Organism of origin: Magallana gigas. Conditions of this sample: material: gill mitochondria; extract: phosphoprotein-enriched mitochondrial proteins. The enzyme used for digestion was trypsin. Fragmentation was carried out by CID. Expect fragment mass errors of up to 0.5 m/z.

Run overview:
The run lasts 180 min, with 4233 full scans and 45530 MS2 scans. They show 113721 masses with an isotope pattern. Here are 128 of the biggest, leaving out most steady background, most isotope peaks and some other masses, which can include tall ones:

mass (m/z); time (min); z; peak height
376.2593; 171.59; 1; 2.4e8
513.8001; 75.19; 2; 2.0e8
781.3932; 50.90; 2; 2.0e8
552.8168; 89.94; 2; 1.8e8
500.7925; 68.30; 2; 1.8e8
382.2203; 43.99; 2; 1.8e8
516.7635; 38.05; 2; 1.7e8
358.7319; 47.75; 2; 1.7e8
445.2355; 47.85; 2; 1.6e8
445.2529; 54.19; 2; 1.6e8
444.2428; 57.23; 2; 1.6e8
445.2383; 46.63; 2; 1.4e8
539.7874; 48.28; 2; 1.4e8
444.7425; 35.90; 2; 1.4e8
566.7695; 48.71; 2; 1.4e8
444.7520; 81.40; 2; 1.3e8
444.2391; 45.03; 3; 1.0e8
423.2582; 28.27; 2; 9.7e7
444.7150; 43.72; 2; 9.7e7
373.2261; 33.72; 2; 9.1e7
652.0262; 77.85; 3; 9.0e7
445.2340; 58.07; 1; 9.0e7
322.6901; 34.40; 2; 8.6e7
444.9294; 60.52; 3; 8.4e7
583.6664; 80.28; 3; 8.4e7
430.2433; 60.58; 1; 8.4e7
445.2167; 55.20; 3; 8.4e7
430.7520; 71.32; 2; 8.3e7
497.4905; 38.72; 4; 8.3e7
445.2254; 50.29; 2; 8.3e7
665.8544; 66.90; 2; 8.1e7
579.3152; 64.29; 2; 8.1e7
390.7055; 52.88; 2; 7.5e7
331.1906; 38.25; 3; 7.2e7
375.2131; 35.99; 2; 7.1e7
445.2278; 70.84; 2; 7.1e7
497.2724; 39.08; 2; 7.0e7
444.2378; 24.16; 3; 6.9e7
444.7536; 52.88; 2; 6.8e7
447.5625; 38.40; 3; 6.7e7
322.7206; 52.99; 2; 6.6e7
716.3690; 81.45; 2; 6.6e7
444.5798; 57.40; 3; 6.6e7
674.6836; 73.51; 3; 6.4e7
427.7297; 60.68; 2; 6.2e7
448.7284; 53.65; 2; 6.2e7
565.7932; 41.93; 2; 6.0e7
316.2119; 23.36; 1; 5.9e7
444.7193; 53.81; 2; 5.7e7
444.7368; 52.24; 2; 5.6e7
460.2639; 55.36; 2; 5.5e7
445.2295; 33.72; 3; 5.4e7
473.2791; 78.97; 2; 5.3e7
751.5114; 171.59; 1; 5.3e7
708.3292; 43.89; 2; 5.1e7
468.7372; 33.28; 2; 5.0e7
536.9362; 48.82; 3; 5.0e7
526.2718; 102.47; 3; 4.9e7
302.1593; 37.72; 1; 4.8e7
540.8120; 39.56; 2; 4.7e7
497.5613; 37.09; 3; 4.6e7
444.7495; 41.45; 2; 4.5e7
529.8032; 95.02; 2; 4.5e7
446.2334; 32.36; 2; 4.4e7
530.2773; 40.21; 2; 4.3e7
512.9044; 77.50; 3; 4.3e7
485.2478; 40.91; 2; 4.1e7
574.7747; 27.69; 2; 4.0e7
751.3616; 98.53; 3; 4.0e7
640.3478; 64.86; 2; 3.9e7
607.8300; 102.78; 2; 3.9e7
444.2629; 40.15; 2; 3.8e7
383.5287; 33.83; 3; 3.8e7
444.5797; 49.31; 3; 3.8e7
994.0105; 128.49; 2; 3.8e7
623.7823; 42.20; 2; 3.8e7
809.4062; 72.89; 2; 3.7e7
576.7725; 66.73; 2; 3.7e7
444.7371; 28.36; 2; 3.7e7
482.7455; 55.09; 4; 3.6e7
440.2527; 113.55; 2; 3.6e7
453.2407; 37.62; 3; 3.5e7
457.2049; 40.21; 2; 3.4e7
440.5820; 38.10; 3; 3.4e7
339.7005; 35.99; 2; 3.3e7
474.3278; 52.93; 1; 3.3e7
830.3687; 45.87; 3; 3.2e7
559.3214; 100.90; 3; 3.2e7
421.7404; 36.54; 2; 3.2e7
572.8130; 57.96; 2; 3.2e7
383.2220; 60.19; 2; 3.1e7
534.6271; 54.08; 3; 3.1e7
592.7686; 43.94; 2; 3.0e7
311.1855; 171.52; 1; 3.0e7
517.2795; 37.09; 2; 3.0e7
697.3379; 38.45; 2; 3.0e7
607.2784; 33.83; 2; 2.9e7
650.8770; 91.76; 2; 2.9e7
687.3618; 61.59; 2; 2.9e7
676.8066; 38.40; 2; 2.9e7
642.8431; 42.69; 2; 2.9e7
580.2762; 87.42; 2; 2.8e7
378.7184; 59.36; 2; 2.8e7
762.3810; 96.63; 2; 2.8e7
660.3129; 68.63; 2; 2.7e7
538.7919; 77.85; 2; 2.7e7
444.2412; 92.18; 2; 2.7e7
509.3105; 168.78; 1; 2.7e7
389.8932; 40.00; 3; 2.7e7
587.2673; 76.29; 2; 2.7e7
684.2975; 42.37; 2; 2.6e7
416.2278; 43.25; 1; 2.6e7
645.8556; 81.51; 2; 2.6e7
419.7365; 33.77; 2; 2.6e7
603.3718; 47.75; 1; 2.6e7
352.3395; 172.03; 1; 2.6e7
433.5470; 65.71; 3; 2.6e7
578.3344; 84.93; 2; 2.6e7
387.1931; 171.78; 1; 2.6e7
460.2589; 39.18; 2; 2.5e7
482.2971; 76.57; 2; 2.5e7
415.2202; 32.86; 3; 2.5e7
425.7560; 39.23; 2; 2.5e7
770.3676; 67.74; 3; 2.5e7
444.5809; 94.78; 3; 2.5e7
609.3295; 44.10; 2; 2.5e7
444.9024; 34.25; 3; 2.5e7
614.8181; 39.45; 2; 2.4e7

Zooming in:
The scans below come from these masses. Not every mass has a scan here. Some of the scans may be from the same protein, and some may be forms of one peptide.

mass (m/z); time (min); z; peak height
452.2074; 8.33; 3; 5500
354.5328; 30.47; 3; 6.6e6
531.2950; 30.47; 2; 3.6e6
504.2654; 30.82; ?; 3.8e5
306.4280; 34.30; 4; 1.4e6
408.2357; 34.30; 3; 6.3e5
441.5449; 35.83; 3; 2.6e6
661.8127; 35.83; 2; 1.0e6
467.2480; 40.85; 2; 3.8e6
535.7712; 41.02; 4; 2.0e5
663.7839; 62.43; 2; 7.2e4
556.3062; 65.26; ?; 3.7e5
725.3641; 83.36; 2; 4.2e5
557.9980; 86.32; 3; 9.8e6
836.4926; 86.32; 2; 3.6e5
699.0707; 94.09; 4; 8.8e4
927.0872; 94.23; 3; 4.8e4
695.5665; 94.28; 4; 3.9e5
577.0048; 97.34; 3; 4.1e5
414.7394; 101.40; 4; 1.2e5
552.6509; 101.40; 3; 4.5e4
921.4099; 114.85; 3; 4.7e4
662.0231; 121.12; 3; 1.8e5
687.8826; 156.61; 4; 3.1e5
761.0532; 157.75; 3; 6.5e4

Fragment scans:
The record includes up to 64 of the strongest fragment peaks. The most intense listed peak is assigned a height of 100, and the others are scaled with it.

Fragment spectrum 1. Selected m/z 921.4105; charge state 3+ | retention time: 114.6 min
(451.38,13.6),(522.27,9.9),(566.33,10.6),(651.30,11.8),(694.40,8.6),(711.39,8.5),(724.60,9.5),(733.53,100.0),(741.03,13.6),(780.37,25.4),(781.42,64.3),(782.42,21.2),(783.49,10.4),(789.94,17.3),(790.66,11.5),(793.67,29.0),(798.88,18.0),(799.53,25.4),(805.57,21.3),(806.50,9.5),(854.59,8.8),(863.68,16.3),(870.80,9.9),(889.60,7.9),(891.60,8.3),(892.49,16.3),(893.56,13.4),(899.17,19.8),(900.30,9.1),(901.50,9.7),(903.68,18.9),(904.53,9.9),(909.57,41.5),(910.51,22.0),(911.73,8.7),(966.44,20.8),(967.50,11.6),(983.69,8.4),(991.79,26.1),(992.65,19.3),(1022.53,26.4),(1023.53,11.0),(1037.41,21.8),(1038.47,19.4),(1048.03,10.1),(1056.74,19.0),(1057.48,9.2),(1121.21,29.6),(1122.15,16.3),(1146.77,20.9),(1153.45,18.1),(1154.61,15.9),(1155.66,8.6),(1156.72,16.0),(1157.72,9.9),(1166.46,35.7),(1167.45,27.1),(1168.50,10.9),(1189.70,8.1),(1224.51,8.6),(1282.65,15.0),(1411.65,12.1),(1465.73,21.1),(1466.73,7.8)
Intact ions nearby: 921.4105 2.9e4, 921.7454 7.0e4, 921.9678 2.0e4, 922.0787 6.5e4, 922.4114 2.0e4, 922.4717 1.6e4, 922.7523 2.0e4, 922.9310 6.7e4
Peptide call: C(cam)Q(-nh3)IHEEWAEGKEEMLQSQDYLR
Estimated confidence: 70%
Not ruled out: none
Identified fragments:
y3 451.38
b4 522.27
y4 566.33
b5 651.30
y5 694.40
b12^2 741.03
b6 780.37
y6 781.42
y6 isotope 782.42
y13^2 798.88
b13^2 805.57
y14^2 or b21^3 863.68
b14^2 870.80
y15^2 899.17
y7 909.57
y7 isotope 910.51
b7 966.44
b7 isotope 967.50
b16^2 or y16^2 991.79
y8 1022.53
y8 isotope 1023.53
b8 1037.41
y17^2 1056.74
y18^2 1121.21
y9 1153.45
y9 isotope 1154.61
b19^2 1156.72
b9 1166.46
b9 isotope 1167.45
y19^2 1189.70
y10 1282.65
y11 1411.65

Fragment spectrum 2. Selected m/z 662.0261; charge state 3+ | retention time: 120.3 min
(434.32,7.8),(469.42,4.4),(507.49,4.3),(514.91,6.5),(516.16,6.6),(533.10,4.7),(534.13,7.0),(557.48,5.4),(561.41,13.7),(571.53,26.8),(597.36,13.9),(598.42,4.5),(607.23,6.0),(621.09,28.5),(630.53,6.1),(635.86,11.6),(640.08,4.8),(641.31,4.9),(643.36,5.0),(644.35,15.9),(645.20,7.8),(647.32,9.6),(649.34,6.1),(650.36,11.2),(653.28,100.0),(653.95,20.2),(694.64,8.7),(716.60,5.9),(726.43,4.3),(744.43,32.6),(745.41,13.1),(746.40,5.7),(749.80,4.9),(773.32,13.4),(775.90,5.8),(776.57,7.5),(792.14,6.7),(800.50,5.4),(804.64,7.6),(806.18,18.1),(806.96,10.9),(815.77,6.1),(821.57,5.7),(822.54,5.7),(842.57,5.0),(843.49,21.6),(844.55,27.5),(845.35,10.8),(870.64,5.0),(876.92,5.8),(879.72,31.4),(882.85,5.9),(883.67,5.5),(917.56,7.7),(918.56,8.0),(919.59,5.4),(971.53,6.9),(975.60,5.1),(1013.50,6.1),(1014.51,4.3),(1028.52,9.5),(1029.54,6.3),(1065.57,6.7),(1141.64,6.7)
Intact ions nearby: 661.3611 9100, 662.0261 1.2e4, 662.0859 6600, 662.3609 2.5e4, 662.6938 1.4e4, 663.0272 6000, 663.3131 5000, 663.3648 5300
Peptide call: IISSDKDLVGIVFYGTEK
Estimated confidence: 99%
Not ruled out: none
Identified fragments:
y4 434.32
y9^2 507.49
b10^2 514.91
b11^2 571.53
y5 597.36
y5 isotope 598.42
b12^2 621.09
b6 644.35
b6 isotope 645.20
b13^2 694.64
y6 744.43
y6 isotope 745.41
b15^2 804.64
y7 843.49
a8 844.55
y16^2 879.72
b9 971.53
y9 1013.50
y9 isotope 1014.51
b10 1028.52
b10 isotope 1029.54
b11 1141.64

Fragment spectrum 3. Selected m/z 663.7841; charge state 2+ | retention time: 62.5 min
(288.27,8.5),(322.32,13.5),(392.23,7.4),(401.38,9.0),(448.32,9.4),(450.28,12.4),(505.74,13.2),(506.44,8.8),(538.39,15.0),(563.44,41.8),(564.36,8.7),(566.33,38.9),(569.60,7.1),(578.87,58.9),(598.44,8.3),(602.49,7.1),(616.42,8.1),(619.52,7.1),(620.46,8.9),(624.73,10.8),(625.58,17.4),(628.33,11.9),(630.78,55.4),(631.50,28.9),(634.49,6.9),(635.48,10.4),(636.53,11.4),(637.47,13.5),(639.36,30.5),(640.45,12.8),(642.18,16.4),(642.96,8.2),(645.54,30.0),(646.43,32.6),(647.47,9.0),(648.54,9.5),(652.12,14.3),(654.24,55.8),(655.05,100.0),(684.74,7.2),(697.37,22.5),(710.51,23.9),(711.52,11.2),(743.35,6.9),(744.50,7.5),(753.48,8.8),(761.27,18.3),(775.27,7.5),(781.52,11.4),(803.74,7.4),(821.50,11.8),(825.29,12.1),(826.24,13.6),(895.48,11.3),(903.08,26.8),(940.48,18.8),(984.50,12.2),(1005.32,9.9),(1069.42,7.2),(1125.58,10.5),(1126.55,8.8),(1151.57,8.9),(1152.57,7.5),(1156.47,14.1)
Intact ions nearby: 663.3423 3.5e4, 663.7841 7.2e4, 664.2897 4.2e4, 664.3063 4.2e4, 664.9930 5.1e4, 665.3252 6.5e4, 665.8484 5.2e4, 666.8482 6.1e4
Peptide call: GISEDQMN(deam)EFR
Estimated confidence: 95%
Not ruled out: none
Identified fragments:
y2 322.32
y4 566.33
y9^2 578.87
y10^2 635.48
prec-H2O^2 655.05
y5 697.37
b7-H2O 743.35
b7-NH3 744.50
b7 761.27
y6 825.29
y7 940.48
b9 1005.32
y8 1069.42
y9 1156.47

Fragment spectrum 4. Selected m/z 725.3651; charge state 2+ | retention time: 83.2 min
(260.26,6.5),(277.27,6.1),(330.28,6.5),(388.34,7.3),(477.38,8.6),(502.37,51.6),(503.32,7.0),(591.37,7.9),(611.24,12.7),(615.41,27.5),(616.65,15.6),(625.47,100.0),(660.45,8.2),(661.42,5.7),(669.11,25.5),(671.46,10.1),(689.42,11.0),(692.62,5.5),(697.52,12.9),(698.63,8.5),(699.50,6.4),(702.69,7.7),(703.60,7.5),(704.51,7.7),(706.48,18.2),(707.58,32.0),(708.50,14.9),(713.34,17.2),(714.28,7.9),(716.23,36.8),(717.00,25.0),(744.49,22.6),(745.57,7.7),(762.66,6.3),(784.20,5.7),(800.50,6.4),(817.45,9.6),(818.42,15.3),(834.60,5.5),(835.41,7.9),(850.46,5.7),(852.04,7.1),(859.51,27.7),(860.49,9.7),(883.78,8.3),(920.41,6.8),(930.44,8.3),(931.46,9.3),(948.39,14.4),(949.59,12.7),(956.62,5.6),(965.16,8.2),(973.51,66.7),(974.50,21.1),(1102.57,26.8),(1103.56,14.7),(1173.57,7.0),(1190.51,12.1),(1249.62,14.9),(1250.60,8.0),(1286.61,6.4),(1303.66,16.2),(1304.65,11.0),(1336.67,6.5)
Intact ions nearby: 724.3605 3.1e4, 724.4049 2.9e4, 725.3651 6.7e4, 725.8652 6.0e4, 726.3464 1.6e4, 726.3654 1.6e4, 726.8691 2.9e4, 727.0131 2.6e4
Peptide call: ISFENDEINQIK
Estimated confidence: 99%
Not ruled out: none
Identified fragments:
y2 260.26
b3-H2O 330.28
y3 388.34
b4 477.38
y4 502.37
y4 isotope 503.32
b5 591.37
y5 615.41
y10^2 625.47
y11^2 669.11
prec-H2O^2 716.23
y6 744.49
y6 isotope 745.57
b7-H2O 817.45
b7-NH3 818.42
b7 835.41
y7 859.51
y7 isotope 860.49
a8 920.41
b8-H2O 930.44
b8-NH3 931.46
b8 948.39
y8-NH3 956.62
y8 973.51
y8 isotope 974.50
y9 1102.57
y9 isotope 1103.56
b10-NH3 1173.57
b10 1190.51
y10 1249.62
y10 isotope 1250.60
b11-NH3 1286.61
b11 1303.66
b11 isotope 1304.65
y11 1336.67

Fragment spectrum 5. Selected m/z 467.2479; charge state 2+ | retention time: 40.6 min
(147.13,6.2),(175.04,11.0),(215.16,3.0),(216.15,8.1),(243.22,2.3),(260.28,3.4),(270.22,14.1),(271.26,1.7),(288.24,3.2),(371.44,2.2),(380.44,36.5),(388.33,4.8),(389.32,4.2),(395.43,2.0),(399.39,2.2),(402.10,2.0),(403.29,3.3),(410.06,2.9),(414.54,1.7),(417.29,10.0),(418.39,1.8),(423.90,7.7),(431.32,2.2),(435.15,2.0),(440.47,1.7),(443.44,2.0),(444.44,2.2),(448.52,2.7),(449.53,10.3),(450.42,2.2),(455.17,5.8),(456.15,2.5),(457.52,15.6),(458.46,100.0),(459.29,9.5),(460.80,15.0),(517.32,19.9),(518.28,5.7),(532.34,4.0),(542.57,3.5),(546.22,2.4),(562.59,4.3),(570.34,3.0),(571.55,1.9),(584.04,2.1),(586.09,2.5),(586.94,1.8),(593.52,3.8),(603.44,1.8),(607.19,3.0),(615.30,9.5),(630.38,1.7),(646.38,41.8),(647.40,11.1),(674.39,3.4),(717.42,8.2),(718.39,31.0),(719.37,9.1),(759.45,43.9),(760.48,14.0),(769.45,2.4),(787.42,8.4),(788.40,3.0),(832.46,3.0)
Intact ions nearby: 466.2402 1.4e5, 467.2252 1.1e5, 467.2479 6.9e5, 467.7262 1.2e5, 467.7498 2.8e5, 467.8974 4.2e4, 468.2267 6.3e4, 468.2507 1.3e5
Peptide call: SSLEEQLK
Estimated confidence: 99%
Not ruled out: none
Identified fragments:
b2 175.04
y2-NH3 243.22
b3-H2O 270.22
b3 288.24
y6^2 380.44
y3 388.33
b4 417.29
b4 isotope 418.39
y7^2 423.90
prec-H2O^2 458.46
y4 517.32
b5 546.22
y5 646.38
y5 isotope 647.40
b6 674.39
y6 759.45
y6 isotope 760.48
b7-H2O 769.45
b7 787.42
b7 isotope 788.40

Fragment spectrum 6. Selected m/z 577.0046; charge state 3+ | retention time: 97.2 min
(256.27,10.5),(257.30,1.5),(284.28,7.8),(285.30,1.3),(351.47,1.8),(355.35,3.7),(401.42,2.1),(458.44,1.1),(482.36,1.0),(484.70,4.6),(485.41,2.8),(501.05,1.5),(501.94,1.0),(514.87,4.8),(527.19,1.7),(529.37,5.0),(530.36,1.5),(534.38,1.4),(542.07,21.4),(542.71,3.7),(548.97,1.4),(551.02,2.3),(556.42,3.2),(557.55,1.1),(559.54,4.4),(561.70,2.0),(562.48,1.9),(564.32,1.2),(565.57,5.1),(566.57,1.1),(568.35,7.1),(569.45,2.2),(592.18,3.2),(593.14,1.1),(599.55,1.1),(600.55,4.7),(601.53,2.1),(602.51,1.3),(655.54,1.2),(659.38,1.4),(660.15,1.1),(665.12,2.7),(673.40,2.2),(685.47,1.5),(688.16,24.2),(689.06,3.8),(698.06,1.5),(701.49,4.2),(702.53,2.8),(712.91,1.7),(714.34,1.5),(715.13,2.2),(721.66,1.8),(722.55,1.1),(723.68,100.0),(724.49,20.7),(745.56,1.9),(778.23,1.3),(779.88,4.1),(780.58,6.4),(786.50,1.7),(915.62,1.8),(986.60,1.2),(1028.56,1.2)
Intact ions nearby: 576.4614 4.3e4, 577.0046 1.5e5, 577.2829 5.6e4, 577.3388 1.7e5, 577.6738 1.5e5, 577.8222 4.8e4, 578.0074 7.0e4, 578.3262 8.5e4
Peptide call: (cam)-ILAGDKPYITAQILR
Estimated confidence: 80%
Not ruled out: none
Identified fragments:
a2 256.27
b2 284.28
b3 355.35
y3 401.42
b9^2 514.87
y4 529.37
y4 isotope 530.36
b10-H2O^2 556.42
b10^2 565.57
y5 600.55
y5 isotope 601.53
b12^2 665.12
y12^2 688.16
y6 701.49
y13^2 723.68

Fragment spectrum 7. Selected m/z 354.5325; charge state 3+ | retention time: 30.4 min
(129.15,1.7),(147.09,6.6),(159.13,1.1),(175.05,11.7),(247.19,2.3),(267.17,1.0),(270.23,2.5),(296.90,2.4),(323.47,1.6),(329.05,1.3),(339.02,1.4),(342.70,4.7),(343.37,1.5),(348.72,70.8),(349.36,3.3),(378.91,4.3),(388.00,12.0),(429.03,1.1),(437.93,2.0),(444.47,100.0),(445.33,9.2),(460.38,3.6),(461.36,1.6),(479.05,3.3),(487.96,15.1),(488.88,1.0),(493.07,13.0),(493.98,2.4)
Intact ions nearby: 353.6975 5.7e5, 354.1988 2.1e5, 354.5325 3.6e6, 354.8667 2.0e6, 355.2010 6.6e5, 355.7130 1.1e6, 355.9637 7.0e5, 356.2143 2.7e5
Relative to scan 5, this peptide measures about 128.09 Da heavier. Shared peaks include that scan's b2. Shifted by that mass, divided by the ion's charge: scan 5's y6^2 to 444.47 (y7^2 here), y7^2 to 487.96 (y8^2 here).
Peptide call: SSLEEQLKK
Estimated confidence: 95%
Not ruled out: none
Identified fragments:
b2 175.05
b3-H2O 270.23
prec-H2O^3 348.72
y6^2 388.00
y7^2 444.47
y8^2 487.96

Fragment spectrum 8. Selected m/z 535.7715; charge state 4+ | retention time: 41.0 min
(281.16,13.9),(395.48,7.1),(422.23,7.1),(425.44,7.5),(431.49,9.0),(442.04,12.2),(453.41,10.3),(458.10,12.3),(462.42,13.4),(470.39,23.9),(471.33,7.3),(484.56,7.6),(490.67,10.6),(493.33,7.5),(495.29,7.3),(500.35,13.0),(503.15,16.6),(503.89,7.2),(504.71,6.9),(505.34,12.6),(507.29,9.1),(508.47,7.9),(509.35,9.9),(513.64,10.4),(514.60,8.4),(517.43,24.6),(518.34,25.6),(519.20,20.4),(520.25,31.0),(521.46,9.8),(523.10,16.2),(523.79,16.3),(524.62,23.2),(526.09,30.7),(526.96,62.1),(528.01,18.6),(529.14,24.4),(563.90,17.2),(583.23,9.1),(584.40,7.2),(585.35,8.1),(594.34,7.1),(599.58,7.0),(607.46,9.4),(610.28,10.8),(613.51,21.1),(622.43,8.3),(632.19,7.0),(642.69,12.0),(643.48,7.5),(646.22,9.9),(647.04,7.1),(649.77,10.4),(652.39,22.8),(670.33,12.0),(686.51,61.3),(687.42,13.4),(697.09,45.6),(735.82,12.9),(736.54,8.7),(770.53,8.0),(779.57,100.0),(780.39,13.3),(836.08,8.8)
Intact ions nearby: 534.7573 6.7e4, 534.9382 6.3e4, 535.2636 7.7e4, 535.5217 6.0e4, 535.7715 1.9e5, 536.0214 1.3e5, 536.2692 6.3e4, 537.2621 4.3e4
Peptide call: unidentified

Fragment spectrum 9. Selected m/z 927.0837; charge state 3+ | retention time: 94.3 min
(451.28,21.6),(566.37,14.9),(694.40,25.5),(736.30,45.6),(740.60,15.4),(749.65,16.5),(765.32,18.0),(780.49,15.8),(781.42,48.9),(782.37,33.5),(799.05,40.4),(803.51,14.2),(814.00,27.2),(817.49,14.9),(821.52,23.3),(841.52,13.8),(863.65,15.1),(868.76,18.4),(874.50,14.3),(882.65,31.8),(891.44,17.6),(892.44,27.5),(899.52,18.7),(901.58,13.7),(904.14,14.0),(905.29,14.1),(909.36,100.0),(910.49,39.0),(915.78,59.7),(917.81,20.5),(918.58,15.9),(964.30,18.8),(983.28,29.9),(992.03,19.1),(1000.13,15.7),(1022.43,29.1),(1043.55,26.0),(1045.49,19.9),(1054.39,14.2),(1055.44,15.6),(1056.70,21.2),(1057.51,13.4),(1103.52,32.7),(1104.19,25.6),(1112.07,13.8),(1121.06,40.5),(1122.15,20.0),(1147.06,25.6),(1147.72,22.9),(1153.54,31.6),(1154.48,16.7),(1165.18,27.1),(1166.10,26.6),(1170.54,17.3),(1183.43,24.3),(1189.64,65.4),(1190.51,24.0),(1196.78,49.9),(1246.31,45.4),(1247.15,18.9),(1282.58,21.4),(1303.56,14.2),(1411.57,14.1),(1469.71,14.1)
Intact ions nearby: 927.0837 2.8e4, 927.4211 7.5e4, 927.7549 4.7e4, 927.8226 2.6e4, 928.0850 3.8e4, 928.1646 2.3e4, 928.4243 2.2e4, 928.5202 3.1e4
Peptide call: C(cam)QIHEEWAEGKEEMLQSQDYLR
Estimated confidence: 99%
Not ruled out: none
Identified fragments:
y3 451.28
y4 566.37
y5 694.40
y6 781.42
y13^2 799.05
b13^2 814.00
y14^2 863.65
y7 909.36
y7 isotope 910.49
b7 983.28
y16^2 992.03
b16^2 1000.13
y8 1022.43
b17^2 1043.55
b8 1054.39
y17^2 1056.70
y18-H2O^2 1112.07
y18^2 1121.06
y9 1153.54
y9 isotope 1154.48
b19^2 1165.18
b9 1183.43
y19^2 1189.64
y20^2 or b20^2 1246.31
y10 1282.58
b21^2 1303.56
y11 1411.57

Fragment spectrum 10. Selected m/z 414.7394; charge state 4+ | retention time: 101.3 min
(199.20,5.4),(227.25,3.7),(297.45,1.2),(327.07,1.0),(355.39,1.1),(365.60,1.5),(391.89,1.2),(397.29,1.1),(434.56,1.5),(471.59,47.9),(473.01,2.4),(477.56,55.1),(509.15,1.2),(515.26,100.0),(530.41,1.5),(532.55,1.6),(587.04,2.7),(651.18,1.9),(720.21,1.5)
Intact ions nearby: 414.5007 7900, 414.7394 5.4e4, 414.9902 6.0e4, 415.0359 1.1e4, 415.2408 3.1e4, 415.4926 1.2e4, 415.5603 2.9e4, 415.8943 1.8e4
Peptide call: ILEKIDTLHLDFAK
Estimated confidence: 99%
Not ruled out: none
Identified fragments:
a2 199.20
b2 227.25
y8^2 473.01
y12^3 477.56
y13^3 515.26
y10^2 587.04

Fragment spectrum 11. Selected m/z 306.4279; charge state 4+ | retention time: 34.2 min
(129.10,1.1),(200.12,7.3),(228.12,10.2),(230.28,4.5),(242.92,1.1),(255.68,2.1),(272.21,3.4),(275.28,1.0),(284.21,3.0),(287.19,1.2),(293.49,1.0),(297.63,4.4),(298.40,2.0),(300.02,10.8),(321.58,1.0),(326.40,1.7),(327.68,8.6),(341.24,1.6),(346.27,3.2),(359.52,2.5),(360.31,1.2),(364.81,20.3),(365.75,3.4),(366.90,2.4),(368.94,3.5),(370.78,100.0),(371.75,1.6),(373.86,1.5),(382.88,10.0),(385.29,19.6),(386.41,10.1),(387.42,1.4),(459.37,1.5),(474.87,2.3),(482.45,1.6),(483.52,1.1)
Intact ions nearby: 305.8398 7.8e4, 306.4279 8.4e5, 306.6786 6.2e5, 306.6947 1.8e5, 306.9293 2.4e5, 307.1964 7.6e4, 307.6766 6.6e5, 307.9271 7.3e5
Peptide call: LERLDHLAQK
Estimated confidence: 99%
Not ruled out: none
Identified fragments:
y4^2 230.28
y8^3 327.68
y3 346.27
y9^3 370.78
b6^2 382.88
b8^2 474.87

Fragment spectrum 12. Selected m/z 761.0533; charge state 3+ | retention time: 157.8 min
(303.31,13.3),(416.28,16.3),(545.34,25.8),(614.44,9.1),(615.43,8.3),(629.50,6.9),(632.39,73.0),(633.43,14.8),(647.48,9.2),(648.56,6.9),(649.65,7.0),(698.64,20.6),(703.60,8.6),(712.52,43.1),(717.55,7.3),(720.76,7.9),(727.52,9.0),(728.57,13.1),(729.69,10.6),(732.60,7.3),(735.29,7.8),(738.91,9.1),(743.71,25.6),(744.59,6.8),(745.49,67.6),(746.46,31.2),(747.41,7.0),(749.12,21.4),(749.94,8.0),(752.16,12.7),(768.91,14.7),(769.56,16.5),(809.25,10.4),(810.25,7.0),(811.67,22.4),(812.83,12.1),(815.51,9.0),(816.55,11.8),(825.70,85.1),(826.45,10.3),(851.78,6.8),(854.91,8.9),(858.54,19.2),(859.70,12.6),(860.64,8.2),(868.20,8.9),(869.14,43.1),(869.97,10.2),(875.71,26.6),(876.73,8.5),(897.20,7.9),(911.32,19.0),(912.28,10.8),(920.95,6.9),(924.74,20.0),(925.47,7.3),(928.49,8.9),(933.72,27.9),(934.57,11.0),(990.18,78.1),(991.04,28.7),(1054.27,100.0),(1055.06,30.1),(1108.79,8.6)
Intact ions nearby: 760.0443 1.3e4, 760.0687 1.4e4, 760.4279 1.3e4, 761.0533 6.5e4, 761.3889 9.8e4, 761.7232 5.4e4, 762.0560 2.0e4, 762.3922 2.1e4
Peptide call: GLEFAEKGFEEWLLSELQR
Estimated confidence: 99%
Not ruled out: none
Identified fragments:
y2 303.31
y3 416.28
y4 545.34
y5 632.39
y5 isotope 633.43
b6 647.48
b12-H2O^2 703.60
b12^2 712.52
y6 745.49
y6 isotope 746.46
b13^2 768.91
b14-H2O^2 816.55
b14^2 825.70
y7 858.54
y7 isotope 859.70
b15^2 869.14
b16^2 933.72
b17^2 990.18
b18^2 1054.27

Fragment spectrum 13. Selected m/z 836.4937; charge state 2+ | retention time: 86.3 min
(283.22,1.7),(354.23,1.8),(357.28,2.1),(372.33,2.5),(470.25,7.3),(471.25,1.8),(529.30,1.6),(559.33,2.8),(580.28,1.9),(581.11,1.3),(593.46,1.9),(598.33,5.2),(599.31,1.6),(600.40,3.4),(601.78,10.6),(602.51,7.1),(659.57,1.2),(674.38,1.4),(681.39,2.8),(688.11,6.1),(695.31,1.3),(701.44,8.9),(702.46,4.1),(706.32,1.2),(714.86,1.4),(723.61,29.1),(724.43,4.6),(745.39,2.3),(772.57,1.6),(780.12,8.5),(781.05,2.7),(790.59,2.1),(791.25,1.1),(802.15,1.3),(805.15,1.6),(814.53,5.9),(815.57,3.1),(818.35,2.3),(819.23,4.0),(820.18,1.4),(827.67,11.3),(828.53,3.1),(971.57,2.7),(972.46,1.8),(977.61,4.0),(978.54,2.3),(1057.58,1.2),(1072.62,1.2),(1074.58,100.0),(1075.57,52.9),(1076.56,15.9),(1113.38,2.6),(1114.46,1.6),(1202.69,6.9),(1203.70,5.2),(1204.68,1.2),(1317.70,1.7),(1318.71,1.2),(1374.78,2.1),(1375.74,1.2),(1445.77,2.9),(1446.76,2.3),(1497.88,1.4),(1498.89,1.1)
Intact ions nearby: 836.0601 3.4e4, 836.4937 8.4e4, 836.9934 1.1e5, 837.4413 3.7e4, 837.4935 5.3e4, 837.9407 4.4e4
Peptide call: ILAGDKPYITAQILR
Estimated confidence: 99%
Not ruled out: none
Identified fragments:
b5 470.25
b5 isotope 471.25
y4 529.30
b6 598.33
b6 isotope 599.31
y5 600.40
y10^2 601.78
y12^2 688.11
y6 701.44
y6 isotope 702.46
y13^2 723.61
y14^2 780.12
y7 814.53
y7 isotope 815.57
prec-H2O^2 827.67
b9 971.57
b9 isotope 972.46
y8 977.61
y8 isotope 978.54
b10 1072.62
y9 1074.58
y9 isotope 1075.57
y10 1202.69
y10 isotope 1203.70
y12 1374.78
y12 isotope 1375.74
y13 1445.77
y13 isotope 1446.76
b14 1497.88
b14 isotope 1498.89

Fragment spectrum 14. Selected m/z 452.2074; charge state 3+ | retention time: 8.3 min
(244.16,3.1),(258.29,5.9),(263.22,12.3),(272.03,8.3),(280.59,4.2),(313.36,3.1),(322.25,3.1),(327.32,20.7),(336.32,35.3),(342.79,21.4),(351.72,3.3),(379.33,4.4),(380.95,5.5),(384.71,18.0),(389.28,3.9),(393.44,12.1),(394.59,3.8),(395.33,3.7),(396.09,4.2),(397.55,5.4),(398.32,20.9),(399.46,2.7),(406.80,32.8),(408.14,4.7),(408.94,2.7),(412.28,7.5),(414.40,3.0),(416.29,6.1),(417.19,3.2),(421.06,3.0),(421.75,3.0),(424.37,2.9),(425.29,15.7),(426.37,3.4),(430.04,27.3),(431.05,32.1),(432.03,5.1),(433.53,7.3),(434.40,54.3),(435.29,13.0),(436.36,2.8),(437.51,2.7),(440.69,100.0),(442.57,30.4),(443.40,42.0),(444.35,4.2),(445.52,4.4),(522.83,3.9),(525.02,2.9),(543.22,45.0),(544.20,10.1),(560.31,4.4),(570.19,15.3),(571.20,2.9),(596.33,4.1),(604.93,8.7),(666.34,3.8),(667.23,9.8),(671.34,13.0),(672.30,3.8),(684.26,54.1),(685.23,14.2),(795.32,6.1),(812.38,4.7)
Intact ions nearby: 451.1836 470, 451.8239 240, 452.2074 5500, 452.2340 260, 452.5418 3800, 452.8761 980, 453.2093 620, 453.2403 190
Peptide call: RDGTLQNEM(ox)M(ox)K
Estimated confidence: 99%
Not ruled out: none
Identified fragments:
a2 244.16
b5-H2O^2 263.22
b2 272.03
b6-H2O^2 327.32
b6^2 336.32
y5^2 342.79
b7^2 393.44
y6^2 406.80
b4 430.04
b5 543.22
b5 isotope 544.20
y4 570.19
y4 isotope 571.20
b10^2 604.93
y5-NH3 667.23
b6 671.34
b6 isotope 672.30
y5 684.26
y5 isotope 685.23
y6 812.38

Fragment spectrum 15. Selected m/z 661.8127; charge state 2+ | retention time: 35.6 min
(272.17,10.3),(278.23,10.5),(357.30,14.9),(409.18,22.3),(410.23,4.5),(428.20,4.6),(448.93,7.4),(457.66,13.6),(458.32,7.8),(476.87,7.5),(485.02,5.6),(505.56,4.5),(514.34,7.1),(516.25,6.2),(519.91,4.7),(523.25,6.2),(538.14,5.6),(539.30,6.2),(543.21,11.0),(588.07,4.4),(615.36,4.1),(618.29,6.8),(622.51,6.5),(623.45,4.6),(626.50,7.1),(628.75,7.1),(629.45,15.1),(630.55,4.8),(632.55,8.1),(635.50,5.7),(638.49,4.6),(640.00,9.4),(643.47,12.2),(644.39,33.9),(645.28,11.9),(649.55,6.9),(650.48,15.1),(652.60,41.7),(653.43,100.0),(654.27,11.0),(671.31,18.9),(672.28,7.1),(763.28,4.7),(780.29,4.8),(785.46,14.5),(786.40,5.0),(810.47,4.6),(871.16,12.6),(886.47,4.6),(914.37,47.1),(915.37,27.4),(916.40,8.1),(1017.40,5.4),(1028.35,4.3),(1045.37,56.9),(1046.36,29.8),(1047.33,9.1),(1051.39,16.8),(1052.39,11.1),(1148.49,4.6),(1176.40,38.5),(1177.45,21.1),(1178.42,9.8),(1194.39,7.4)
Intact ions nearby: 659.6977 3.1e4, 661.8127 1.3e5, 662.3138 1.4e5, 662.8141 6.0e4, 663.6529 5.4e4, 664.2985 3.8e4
Against scan 14, the neutral mass is about 31.99 Da lighter. Shared peaks include that scan's b2, b5 and b6. Shifted by that mass: scan 14's y4 to 538.14, y6 to 780.29.
Peptide call: RDGTLQNEMMK
Estimated confidence: 99%
Not ruled out: none
Identified fragments:
b2 272.17
y2 278.23
y3 409.18
y3 isotope 410.23
b8^2 457.66
y4 538.14
b5 543.21
prec-H2O^2 652.60
b6 671.31
b6 isotope 672.28
y6-NH3 763.28
y6 780.29
b7 785.46
b7 isotope 786.40
a8 886.47
b8 914.37
b8 isotope 915.37
a9 1017.40
b9-NH3 1028.35
b9 1045.37
b9 isotope 1046.36
y9 1051.39
y9 isotope 1052.39
b10 1176.40
b10 isotope 1177.45

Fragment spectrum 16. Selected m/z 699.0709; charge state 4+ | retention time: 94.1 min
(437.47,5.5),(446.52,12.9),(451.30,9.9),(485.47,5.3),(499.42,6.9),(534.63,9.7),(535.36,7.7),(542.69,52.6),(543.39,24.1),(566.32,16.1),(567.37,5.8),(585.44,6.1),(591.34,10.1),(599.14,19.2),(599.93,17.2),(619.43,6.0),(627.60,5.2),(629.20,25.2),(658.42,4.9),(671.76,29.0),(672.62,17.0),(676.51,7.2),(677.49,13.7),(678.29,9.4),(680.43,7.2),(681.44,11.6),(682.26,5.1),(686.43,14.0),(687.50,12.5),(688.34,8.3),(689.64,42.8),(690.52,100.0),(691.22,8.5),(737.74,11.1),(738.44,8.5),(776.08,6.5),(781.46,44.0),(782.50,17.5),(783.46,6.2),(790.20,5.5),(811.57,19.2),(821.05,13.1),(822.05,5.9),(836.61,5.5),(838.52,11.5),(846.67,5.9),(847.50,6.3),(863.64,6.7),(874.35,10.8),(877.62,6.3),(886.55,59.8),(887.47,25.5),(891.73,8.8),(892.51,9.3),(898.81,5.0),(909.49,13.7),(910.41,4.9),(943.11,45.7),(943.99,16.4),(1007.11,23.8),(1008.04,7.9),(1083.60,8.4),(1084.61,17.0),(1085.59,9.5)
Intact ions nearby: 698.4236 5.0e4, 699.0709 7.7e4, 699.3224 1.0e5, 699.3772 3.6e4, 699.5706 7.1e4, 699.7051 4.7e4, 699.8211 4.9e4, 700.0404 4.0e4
Relative to scan 9, this peptide measures about 14.03 Da heavier. Recurring here: scan 9's y3, y4, y6, y7 and y14^2. Shifted by that mass, divided by the ion's charge: scan 9's b13^2 to 821.05, b16^2 to 1007.11.
Peptide call: C(cam)QIHE(me)EWAEGKEEMLQSQDYLR
Estimated confidence: 65%
Not ruled out: C(cam)QIHEE(me)WAEGKEEMLQSQDYLR, 15%
Same sequence; the site is what is uncertain.
Identified fragments, assuming the first:
y3 451.30
b7^2 499.42
y4 566.32
y4 isotope 567.37
b15^3 629.20
y6 781.46
y6 isotope 782.50
b6 811.57
b13^2 821.05
y14^2 863.64
b14^2 886.55
y7-NH3 892.51
y7 909.49
y7 isotope 910.41
b15^2 943.11
b16^2 1007.11

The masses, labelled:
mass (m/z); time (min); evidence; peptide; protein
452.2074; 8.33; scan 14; RDGTLQNEM(ox)M(ox)K; Alpha-actinin, sarcomeric (K1RH58)
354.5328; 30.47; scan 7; SSLEEQLKK; Alpha-actinin, sarcomeric (K1RH58)
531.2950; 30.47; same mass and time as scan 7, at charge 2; SSLEEQLKK; Alpha-actinin, sarcomeric (K1RH58)
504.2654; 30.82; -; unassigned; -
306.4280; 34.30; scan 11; LERLDHLAQK; Alpha-actinin, sarcomeric (K1RH58)
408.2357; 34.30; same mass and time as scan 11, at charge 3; LERLDHLAQK; Alpha-actinin, sarcomeric (K1RH58)
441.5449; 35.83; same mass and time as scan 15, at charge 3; RDGTLQNEMMK; Alpha-actinin, sarcomeric (K1RH58)
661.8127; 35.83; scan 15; RDGTLQNEMMK; Alpha-actinin, sarcomeric (K1RH58)
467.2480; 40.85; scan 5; SSLEEQLK; Alpha-actinin, sarcomeric (K1RH58)
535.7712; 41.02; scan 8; unassigned; -
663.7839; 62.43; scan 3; GISEDQMN(deam)EFR; Alpha-actinin, sarcomeric (K1RH58)
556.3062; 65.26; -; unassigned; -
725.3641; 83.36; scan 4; ISFENDEINQIK; DNA helicase (A0A8W8NM60)
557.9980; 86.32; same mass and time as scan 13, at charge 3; ILAGDKPYITAQILR; Alpha-actinin, sarcomeric (K1RH58)
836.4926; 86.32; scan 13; ILAGDKPYITAQILR; Alpha-actinin, sarcomeric (K1RH58)
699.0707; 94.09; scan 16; C(cam)QIHE(me)EWAEGKEEMLQSQDYLR (site uncertain); Alpha-actinin, sarcomeric (K1RH58)
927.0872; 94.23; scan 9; C(cam)QIHEEWAEGKEEMLQSQDYLR; Alpha-actinin, sarcomeric (K1RH58)
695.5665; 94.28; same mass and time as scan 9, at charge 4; C(cam)QIHEEWAEGKEEMLQSQDYLR; Alpha-actinin, sarcomeric (K1RH58)
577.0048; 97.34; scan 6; (cam)-ILAGDKPYITAQILR (uncertain); Alpha-actinin, sarcomeric (K1RH58), if the peptide is right
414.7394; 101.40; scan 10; ILEKIDTLHLDFAK; Alpha-actinin, sarcomeric (K1RH58)
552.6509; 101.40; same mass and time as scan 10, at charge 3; ILEKIDTLHLDFAK; Alpha-actinin, sarcomeric (K1RH58)
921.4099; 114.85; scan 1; C(cam)Q(-nh3)IHEEWAEGKEEMLQSQDYLR (uncertain); Alpha-actinin, sarcomeric (K1RH58), if the peptide is right
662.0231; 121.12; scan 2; IISSDKDLVGIVFYGTEK; DNA helicase (A0A8W8NM60)
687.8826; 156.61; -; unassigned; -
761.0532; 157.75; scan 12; GLEFAEKGFEEWLLSELQR; Alpha-actinin, sarcomeric (K1RH58)

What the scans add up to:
- Scans 2 and 4: 2 peptides of DNA helicase (A0A8W8NM60, Magallana gigas). These scans cover residues 85-102 and 336-347 of its 621 residues.
- Scans 3, 5, 7, 9, 10, 11, 12, 13, 14, 15 and 16: 9 peptides of Alpha-actinin, sarcomeric (CGI_10003110, K1RH58, Magallana gigas). These scans cover residues 359-387, 392-413, 492-505, 602-612, 650-658, 730-740 and 823-837 of its 880 residues. Scans 1 and 6 may belong here too.